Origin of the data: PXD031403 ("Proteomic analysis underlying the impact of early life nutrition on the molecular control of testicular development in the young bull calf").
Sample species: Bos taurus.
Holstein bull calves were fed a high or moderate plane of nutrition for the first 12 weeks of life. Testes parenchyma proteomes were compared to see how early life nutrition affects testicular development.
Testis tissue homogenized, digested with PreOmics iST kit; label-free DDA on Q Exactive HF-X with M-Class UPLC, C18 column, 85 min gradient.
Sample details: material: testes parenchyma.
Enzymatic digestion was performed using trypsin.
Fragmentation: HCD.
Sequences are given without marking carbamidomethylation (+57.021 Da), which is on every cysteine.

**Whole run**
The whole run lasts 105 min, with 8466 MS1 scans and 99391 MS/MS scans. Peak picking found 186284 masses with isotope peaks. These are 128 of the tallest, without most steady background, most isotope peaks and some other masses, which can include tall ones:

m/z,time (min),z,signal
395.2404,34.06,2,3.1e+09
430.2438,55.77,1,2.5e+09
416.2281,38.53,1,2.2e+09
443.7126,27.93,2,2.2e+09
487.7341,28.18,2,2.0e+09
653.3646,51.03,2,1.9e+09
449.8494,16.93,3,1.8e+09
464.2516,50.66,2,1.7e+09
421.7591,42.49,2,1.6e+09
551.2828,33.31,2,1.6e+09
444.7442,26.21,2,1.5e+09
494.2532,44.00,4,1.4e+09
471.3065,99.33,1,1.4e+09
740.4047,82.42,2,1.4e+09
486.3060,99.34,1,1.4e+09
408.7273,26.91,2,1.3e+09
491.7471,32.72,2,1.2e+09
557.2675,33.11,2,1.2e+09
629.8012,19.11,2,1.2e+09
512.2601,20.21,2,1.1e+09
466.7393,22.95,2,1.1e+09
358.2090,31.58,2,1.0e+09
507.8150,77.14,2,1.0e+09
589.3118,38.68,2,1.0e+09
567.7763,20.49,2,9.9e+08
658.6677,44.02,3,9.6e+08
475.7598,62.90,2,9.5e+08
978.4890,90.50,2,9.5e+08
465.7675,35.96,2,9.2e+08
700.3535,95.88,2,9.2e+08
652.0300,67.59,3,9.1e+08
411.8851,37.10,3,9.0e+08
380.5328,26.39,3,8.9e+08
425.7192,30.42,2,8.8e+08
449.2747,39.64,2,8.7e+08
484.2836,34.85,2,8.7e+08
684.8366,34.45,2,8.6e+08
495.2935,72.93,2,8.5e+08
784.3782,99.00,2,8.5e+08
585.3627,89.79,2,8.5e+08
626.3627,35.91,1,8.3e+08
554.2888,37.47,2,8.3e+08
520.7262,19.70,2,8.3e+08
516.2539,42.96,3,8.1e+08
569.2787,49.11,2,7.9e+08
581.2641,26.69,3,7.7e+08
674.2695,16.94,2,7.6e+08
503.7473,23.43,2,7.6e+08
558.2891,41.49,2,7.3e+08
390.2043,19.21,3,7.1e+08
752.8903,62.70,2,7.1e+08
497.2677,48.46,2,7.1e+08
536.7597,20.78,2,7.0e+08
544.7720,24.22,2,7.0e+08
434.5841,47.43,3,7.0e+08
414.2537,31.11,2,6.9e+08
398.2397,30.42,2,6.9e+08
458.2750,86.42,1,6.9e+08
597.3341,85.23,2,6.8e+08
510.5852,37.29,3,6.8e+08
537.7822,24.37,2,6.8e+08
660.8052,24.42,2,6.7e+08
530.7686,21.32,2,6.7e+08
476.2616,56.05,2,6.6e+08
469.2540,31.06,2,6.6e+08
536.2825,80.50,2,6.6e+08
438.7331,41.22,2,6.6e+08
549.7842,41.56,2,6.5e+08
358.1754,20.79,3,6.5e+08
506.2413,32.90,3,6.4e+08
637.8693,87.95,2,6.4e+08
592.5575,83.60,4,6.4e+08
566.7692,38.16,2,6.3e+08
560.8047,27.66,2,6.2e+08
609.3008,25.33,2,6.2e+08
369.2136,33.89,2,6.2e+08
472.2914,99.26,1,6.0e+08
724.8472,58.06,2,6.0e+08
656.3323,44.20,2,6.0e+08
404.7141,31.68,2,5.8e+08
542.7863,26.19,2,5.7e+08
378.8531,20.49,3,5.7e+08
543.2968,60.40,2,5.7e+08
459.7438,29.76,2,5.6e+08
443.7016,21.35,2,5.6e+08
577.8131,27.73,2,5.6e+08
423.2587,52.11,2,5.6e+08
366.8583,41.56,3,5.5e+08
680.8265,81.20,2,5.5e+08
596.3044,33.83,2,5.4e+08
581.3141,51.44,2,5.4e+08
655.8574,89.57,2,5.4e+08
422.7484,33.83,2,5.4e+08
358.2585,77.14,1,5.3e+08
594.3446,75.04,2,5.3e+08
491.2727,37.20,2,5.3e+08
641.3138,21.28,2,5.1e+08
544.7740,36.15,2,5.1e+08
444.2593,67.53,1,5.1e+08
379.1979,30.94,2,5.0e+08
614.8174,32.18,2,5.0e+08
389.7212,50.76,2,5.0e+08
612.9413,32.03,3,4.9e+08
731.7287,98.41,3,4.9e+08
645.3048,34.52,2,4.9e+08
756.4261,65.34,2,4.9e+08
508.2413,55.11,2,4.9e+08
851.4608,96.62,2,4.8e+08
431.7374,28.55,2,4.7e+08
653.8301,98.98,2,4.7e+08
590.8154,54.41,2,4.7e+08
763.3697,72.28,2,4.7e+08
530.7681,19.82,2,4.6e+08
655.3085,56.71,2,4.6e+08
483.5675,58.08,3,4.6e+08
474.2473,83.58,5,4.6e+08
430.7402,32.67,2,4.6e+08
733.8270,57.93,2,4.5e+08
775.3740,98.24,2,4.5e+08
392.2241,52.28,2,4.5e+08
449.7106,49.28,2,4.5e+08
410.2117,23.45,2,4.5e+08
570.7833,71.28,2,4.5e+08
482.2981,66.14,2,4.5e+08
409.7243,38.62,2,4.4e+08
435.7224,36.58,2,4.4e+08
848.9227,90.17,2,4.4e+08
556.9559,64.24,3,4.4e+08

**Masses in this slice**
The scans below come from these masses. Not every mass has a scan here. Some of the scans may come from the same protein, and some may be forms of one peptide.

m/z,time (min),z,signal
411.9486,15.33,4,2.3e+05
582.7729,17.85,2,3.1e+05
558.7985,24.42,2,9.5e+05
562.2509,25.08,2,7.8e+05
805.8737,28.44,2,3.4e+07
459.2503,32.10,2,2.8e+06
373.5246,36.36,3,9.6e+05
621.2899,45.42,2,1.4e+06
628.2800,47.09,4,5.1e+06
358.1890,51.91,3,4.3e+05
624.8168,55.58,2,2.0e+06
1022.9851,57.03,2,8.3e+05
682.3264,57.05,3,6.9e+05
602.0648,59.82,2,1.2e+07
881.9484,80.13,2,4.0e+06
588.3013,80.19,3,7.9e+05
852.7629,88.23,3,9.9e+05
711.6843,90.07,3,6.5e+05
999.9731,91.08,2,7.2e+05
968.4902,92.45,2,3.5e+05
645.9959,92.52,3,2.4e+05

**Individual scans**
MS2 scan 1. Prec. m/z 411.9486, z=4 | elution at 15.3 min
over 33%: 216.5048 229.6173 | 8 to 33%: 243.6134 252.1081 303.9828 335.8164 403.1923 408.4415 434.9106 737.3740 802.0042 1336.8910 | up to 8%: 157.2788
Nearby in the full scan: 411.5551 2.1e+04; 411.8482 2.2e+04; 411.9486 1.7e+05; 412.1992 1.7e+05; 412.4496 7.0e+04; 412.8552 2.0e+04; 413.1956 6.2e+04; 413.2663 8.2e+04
Annotation: 243.6134 = b4^2, 252.1081 = b2, 737.3740 = y7
Proposed peptide: HNPHSPTHDSSITSK (prob. 0.60)

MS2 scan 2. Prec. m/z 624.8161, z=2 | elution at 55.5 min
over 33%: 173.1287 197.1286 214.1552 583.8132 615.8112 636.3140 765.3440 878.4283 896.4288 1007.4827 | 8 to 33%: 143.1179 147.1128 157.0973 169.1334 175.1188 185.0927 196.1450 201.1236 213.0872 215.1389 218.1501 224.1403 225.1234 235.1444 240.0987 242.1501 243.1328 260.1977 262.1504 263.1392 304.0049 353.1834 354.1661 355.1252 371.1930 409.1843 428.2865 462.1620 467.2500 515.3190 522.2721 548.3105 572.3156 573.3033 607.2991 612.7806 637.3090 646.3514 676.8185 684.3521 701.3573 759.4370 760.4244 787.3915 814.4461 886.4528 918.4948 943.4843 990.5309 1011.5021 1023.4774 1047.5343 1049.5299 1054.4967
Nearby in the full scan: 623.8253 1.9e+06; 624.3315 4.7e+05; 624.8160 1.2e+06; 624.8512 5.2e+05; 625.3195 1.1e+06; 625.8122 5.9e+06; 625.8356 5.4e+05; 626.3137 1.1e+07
Annotation: 175.1188 = y1, 214.1552 = a2, 224.1403 = b2-H2O, 225.1234 = b2-NH3, 242.1501 = b2, 262.1504 = y2, 353.1834 = b3-H2O, 354.1661 = b3-NH3, 371.1930 = b3, 409.1843 = y3, 467.2500 = b4-NH3, 522.2721 = y4, 572.3156 = y5-CH4SO, 615.8112 = p-H2O^2, 636.3140 = y5, 701.3573 = y6-CH4SO, 814.4461 = y7-CH4SO, 943.4843 = y8-CH4SO, 1007.4827 = y8
Proposed peptide: QLELENLM[Oxidation]SR (prob. 0.99)

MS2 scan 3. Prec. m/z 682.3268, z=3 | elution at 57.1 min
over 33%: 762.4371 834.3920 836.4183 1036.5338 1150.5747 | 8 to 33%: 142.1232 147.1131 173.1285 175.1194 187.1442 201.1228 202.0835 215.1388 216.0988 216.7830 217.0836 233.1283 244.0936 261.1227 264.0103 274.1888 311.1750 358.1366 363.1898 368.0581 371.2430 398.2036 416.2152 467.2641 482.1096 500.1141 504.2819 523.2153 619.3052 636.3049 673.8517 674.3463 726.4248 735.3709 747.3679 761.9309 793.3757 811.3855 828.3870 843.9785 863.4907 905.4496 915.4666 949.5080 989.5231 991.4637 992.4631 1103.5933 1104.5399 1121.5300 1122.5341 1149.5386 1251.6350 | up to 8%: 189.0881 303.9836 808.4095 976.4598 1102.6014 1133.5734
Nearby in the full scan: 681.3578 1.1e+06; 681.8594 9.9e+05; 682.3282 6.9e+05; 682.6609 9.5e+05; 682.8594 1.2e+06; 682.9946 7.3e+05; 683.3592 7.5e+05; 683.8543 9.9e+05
Annotation: 175.1194 = y1, 274.1888 = y2, 467.2641 = b5, 504.2819 = y4, 619.3052 = y5, 747.3679 = y6, 793.3757 = b8-H2O, 811.3855 = b8, 834.3920 = y7, 905.4496 = y8, 992.4631 = y9, 1121.5300 = y10, 1122.5341 = b11-H2O
Proposed peptide: APLNAPCSLESASQDTEVR (prob. 0.99)
Probable co-eluting peptide: ITNSLTVLCSEK (2+, m/z 682.86): 147.1131 = y1, 215.1388 = b2, 363.1898 = y3, 416.2152 = b4, 636.3049 = y5, 735.3709 = y6, 836.4183 = y7, 949.5080 = y8, 1036.5338 = y9, 1251.6350 = y11

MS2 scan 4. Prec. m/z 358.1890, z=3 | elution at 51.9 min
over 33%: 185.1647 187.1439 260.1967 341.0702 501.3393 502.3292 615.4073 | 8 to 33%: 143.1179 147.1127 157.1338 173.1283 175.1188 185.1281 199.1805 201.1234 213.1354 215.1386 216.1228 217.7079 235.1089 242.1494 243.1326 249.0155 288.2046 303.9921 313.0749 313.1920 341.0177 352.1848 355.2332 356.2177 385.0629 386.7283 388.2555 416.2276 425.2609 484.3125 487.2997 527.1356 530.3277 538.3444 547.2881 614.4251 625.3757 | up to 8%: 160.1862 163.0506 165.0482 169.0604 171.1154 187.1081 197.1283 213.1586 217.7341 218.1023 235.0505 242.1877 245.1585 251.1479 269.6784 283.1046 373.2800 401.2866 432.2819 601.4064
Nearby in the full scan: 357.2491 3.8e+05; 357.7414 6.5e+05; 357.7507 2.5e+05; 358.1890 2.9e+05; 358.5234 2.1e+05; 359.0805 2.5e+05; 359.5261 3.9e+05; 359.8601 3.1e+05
Annotation: 169.0604 = b2-NH3, 175.1188 = y1, 213.1354 = y3^2, 269.6784 = y4^2, 283.1046 = b3-H2O, 288.2046 = y2, 313.1920 = y5^2, 352.1848 = p-H2O^3, 386.7283 = y6^2, 425.2609 = y3, 538.3444 = y4, 625.3757 = y5
Proposed peptide: QGDFSLHLR (prob. 0.90)

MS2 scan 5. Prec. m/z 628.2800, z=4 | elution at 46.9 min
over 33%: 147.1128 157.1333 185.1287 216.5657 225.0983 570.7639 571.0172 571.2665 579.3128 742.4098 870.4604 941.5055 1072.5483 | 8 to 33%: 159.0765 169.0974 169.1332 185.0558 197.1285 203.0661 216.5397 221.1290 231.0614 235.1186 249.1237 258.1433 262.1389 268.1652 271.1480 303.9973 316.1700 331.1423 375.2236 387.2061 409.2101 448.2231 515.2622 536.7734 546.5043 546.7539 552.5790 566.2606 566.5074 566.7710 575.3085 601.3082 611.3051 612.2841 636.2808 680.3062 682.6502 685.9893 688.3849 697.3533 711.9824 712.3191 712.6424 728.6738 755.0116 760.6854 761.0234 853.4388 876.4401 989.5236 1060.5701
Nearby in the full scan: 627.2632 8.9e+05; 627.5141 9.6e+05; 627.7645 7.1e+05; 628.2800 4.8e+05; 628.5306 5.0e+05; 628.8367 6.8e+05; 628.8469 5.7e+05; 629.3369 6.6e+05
Annotation: no assignments
Proposed peptide: unknown
Some peaks fit a peptide that may have been co-isolated: AIMAQLPQEQK (2+, m/z 628.84): 147.1128 = y1, 185.1287 = b2, 316.1700 = b3, 387.2061 = b4, 515.2622 = b5, 742.4098 = y6, 941.5055 = y8, 1072.5483 = y9

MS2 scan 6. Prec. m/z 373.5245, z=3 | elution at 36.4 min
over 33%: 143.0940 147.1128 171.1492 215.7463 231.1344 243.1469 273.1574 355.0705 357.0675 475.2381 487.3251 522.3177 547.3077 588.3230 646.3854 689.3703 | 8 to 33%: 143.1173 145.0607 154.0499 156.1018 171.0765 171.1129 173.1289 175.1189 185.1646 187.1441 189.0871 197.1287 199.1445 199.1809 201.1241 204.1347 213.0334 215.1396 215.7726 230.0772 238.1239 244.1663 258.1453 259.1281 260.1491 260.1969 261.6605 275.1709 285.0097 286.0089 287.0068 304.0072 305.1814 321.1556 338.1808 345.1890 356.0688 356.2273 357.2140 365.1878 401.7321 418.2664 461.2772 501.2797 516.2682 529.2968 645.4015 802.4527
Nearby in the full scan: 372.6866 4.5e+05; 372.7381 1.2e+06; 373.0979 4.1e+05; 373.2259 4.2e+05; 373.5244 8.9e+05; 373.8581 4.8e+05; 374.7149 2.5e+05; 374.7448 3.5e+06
Annotation: 145.0607 = b2, 175.1189 = y1, 238.1239 = y3^2, 321.1556 = y2-NH3, 338.1808 = y2, 345.1890 = y5^2, 401.7321 = y6^2, 475.2381 = y3, 516.2682 = y9^2, 588.3230 = y4, 689.3703 = y5, 802.4527 = y6
Proposed peptide: SGGDLTLHYR (prob. 0.99)

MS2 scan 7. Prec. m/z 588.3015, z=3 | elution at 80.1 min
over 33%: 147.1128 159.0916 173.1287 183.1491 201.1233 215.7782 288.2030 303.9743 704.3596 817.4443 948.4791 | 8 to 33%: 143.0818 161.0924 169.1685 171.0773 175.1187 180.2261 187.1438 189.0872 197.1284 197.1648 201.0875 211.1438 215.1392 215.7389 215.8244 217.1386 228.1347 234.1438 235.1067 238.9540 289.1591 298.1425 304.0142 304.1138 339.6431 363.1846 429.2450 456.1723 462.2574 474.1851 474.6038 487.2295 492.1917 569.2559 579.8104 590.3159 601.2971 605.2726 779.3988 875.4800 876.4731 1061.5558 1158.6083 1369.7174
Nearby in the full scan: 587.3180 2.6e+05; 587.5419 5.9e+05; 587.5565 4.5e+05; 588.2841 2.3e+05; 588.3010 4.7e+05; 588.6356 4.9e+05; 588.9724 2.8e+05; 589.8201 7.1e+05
Annotation: 147.1128 = y1, 161.0924 = a2, 171.0773 = b2-H2O, 189.0872 = b2, 234.1438 = y2, 304.1138 = int(TSD), 363.1846 = y3, 462.2574 = y4, 474.1851 = b5-H2O, 487.2295 = int(MLNQ), 492.1917 = b5, 579.8104 = y10^2, 590.3159 = y5, 605.2726 = b6, 704.3596 = y6, 779.3988 = y14-NH3^2, 817.4443 = y7, 948.4791 = y8, 1061.5558 = y9, 1158.6083 = y10, 1369.7174 = y12-NH3
Proposed peptide: STTSDIPLMLNQVESK (prob. 0.99)

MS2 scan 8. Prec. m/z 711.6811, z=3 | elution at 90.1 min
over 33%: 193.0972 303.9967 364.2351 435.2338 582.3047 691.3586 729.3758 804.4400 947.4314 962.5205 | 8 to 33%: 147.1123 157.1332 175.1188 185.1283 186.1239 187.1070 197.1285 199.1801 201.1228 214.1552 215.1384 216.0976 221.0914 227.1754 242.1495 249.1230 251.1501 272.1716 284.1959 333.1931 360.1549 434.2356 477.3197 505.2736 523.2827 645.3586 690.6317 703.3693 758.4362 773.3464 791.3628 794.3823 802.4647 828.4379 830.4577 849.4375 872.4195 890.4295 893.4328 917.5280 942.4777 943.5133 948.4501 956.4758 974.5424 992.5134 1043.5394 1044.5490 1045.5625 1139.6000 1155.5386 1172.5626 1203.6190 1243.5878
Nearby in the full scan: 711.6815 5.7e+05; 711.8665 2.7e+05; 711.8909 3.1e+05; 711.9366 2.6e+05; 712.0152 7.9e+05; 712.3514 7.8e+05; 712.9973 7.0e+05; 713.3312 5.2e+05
Annotation: 175.1188 = y1, 214.1552 = a2, 242.1495 = b2, 272.1716 = y2, 435.2338 = y3, 582.3047 = y4, 729.3758 = y5, 773.3464 = b7-H2O, 791.3628 = b7, 828.4379 = y6, 872.4195 = b8-H2O, 890.4295 = b8, 942.4777 = y7, 1043.5394 = y8, 1044.5490 = y8 iso1, 1155.5386 = y9-NH3, 1172.5626 = y9, 1243.5878 = y10
Proposed peptide: QLVTSM[Oxidation]DVAETNVFFYPR (prob. 0.99)

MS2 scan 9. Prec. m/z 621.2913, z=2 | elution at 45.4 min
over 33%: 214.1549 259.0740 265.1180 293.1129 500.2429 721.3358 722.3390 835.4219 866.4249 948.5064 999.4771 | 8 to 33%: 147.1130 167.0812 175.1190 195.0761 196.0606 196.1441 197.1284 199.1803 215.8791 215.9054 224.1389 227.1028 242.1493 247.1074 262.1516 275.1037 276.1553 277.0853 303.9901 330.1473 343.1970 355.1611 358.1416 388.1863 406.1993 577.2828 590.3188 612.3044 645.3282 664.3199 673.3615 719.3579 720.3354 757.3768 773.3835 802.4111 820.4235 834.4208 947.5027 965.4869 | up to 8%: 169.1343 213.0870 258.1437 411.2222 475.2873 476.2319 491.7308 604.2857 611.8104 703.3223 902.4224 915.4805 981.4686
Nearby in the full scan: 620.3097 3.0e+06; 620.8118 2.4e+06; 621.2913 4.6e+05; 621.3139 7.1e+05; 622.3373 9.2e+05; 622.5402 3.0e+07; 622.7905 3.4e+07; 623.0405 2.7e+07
Annotation: 147.1130 = y1, 213.0870 = b2-CH4SO, 259.0740 = b2-H2O, 277.0853 = b2, 358.1416 = b3-H2O, 475.2873 = y4, 590.3188 = y5, 719.3579 = y6, 866.4249 = y7, 965.4869 = y8
Proposed peptide: EM[Oxidation]VFEDTNLK (prob. 0.99)
Probable co-eluting peptide: EYLLGSTAEEK (2+, m/z 620.31): 276.1553 = y2, 293.1129 = b2, 406.1993 = b3, 476.2319 = y4, 577.2828 = y5, 664.3199 = y6, 721.3358 = y7, 834.4208 = y8, 835.4219 = b8, 947.5027 = y9

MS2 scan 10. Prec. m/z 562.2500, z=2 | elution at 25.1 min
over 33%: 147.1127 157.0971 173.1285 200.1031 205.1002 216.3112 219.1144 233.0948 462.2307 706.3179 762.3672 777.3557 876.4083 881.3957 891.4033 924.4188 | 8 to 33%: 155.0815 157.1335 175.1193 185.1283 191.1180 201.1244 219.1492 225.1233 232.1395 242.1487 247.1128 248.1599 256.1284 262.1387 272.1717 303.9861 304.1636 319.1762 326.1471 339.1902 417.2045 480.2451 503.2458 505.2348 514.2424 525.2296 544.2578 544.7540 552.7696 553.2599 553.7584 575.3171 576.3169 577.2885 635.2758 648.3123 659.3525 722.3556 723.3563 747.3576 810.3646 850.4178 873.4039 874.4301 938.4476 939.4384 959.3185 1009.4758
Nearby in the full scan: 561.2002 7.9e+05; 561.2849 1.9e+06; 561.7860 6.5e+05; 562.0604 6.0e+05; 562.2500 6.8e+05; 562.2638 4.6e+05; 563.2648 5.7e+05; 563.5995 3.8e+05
Annotation: 147.1127 = y1, 205.1002 = a2, 233.0948 = b2, 262.1387 = y2, 577.2885 = y5, 648.3123 = y6, 762.3672 = y7, 891.4033 = y8
Proposed peptide: TMENADSLDK (prob. 0.99)

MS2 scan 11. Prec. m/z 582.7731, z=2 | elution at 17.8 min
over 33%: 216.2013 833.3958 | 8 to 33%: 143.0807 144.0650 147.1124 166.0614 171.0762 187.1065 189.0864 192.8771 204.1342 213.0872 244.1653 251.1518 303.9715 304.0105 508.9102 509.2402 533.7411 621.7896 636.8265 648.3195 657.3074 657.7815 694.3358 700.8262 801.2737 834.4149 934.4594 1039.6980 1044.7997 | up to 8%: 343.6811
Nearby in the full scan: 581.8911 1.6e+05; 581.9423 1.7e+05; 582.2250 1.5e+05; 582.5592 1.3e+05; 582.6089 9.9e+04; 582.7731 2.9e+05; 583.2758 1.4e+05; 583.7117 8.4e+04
Annotation: 144.0650 = b1, 147.1124 = y1, 213.0872 = b2-H2O, 244.1653 = y2, 648.3195 = y6, 833.3958 = y8
Proposed peptide: [Acetyl]-TSTGQDSTTPK (prob. 0.99)

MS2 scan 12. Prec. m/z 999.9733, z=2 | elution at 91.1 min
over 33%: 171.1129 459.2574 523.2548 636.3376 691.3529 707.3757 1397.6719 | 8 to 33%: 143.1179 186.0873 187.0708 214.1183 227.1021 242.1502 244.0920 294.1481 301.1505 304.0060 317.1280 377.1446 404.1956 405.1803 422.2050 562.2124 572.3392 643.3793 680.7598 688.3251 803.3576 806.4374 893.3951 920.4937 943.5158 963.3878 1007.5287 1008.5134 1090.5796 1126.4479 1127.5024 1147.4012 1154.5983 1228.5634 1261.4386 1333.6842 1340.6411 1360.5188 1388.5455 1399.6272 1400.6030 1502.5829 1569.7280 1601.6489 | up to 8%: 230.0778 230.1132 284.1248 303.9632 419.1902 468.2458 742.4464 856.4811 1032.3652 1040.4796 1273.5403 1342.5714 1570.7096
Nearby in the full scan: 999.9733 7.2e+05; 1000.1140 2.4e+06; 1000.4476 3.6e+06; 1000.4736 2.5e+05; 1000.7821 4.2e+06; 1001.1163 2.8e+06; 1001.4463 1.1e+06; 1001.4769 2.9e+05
Annotation: 186.0873 = b2, 317.1280 = b3, 691.3529 = y7, 1040.4796 = y10, 1127.5024 = y11, 1228.5634 = y12, 1399.6272 = y14, 1569.7280 = y16
Proposed peptide: GQMLGLGNTSFSDPFTGGGR (prob. 0.90)

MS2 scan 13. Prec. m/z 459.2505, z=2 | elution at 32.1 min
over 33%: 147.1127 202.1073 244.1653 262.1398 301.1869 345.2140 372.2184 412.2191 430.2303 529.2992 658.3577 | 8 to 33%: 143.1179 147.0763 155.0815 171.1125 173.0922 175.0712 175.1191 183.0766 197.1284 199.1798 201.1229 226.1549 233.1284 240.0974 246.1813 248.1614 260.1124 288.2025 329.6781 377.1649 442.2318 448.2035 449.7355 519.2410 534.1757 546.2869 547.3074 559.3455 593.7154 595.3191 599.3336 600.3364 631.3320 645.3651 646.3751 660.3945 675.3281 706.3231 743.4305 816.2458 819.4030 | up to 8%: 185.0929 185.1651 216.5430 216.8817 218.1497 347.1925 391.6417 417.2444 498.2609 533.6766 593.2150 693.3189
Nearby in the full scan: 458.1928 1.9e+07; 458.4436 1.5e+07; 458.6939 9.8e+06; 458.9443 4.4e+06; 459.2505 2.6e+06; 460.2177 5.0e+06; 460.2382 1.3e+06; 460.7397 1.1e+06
Annotation: 147.0763 = a2, 147.1127 = y1, 175.0712 = b2, 246.1813 = y2, 372.2184 = y7^2, 559.3455 = y5, 646.3751 = y6, 743.4305 = y7
Proposed peptide: SSPSLAEVK (prob. 0.99)

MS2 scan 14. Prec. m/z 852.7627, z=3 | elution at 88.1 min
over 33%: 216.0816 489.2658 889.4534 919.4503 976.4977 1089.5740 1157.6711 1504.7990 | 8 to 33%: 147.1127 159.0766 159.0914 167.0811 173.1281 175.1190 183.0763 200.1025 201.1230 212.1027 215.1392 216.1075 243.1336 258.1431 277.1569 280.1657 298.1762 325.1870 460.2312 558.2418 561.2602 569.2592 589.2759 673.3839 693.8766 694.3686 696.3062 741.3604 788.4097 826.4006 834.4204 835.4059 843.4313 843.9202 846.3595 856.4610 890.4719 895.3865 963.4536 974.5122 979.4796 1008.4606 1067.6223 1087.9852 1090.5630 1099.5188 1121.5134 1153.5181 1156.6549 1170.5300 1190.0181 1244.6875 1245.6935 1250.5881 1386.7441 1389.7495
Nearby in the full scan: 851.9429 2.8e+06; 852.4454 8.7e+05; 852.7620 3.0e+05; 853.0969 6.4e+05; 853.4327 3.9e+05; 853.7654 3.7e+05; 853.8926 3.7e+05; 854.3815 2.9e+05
Annotation: 147.1127 = y1, 215.1392 = a2, 243.1336 = b2, 280.1657 = int(LPS-H2O), 298.1762 = int(LPS), 325.1870 = int(PNL), 489.2658 = y5, 558.2418 = b5, 673.3839 = y7, 693.8766 = y14^2, 788.4097 = y8, 846.3595 = b8, 889.4534 = y9, 976.4977 = y10, 1089.5740 = y11, 1153.5181 = b11-NH3, 1170.5300 = b11, 1386.7441 = y14
Proposed peptide: LEDAESSNPNLPSLLSTDALPSASK (prob. 0.90)

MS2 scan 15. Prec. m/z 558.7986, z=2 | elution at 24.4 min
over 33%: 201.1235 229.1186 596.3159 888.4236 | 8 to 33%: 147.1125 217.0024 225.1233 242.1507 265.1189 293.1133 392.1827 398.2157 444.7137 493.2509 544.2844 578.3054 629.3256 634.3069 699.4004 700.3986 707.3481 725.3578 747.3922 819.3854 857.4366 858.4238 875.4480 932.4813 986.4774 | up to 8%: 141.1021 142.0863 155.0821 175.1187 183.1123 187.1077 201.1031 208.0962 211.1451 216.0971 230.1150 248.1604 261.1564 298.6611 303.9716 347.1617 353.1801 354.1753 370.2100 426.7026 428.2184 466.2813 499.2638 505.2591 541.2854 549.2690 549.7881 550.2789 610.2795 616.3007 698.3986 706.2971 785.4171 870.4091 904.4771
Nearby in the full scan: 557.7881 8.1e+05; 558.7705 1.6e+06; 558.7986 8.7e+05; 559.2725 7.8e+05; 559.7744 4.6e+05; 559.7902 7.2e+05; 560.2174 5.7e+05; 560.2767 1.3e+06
Annotation: 147.1125 = y1, 225.1233 = b2-NH3, 242.1507 = b2, 248.1604 = y2, 353.1801 = b3-NH3, 370.2100 = b3, 493.2509 = y8-H2O^2, 505.2591 = y4, 549.7881 = p-H2O^2, 550.2789 = p-NH3^2, 616.3007 = y5-H2O, 634.3069 = y5, 747.3922 = y6, 857.4366 = y7-H2O, 858.4238 = y7-NH3, 875.4480 = y7, 986.4774 = y8-NH3
Proposed peptide: LQQLEEQTK (prob. 0.99)
Probable co-eluting peptide: DLYEPTHGGK (2+, m/z 558.77): 229.1186 = b2, 261.1564 = y3, 392.1827 = b3, 398.2157 = y4, 499.2638 = y5, 596.3159 = y6, 725.3578 = y7, 888.4236 = y8

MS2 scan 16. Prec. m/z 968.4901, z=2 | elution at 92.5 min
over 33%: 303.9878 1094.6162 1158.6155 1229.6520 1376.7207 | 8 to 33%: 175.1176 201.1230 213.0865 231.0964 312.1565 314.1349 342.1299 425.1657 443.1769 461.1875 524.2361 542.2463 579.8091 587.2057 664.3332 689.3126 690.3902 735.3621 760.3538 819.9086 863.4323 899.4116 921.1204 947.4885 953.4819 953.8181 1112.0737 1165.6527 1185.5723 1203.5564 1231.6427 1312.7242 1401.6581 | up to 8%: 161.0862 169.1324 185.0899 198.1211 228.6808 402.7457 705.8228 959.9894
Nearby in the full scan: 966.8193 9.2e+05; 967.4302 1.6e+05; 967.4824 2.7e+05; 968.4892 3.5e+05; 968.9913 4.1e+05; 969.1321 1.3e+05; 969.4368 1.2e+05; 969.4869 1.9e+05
Annotation: 201.1230 = int(TV), 213.0865 = b2-H2O, 231.0964 = b2, 342.1299 = b3-H2O, 443.1769 = b4-H2O, 461.1875 = b4, 542.2463 = b5-H2O, 579.8091 = y11^2, 664.3332 = y6, 689.3126 = b6-H2O, 735.3621 = y7, 760.3538 = b7-H2O, 863.4323 = y8, 1094.6162 = y11-CH4SO, 1158.6155 = y11, 1165.6527 = y12-CH4SO, 1229.6520 = y12, 1312.7242 = y13-CH4SO, 1376.7207 = y13
Proposed peptide: ETETVFAPVVQAGM[Oxidation]EALK (prob. 0.90)

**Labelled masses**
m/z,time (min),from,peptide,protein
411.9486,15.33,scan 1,HNPHSPTHDSSITSK (uncertain),"HDAC6, if the peptide is right"
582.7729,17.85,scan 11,[Acetyl]-TSTGQDSTTPK,HDAC6
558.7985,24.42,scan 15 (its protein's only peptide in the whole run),LQQLEEQTK,BIN3 (rests on one peptide)
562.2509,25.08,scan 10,TMENADSLDK,SIN3A
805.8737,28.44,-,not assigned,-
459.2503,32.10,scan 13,SSPSLAEVK,HDAC6
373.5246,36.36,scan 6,SGGDLTLHYR,WDR48
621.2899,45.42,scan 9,EM[Oxidation]VFEDTNLK,PTPN1
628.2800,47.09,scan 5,not assigned,-
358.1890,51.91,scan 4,QGDFSLHLR,ICOSLG
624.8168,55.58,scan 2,QLELENLM[Oxidation]SR,PTPN1
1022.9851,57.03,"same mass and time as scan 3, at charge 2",APLNAPCSLESASQDTEVR,PTPN1
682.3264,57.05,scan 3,APLNAPCSLESASQDTEVR,PTPN1
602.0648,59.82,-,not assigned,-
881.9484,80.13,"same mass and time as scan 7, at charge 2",STTSDIPLMLNQVESK,FAM98B
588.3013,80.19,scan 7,STTSDIPLMLNQVESK,FAM98B
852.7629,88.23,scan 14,LEDAESSNPNLPSLLSTDALPSASK,ASF1A
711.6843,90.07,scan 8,QLVTSM[Oxidation]DVAETNVFFYPR,SEC24C
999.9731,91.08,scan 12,GQMLGLGNTSFSDPFTGGGR,PLAA
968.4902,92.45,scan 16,ETETVFAPVVQAGM[Oxidation]EALK,SEC24C
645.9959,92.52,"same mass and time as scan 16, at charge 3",ETETVFAPVVQAGM[Oxidation]EALK,SEC24C

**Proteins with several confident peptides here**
- Scans 2, 3 and 9: 3 peptides of Tyrosine-protein phosphatase non-receptor type (PTPN1, A0AAA9TFV5). These scans cover residues 132-141, 157-166 and 354-372 of its 429 residues.
- Scans 8 and 16: 2 peptides of SEC24 homolog C, COPII coat complex component (SEC24C, E1BIU0). These scans cover residues 637-654 and 956-973 of its 1117 residues.
- Scans 11 and 13: 2 peptides of Protein deacetylase HDAC6 (HDAC6, A0A3Q1MFK1). These scans cover residues 92-102 and 133-141 of its 1219 residues. Scan 1 may belong here too.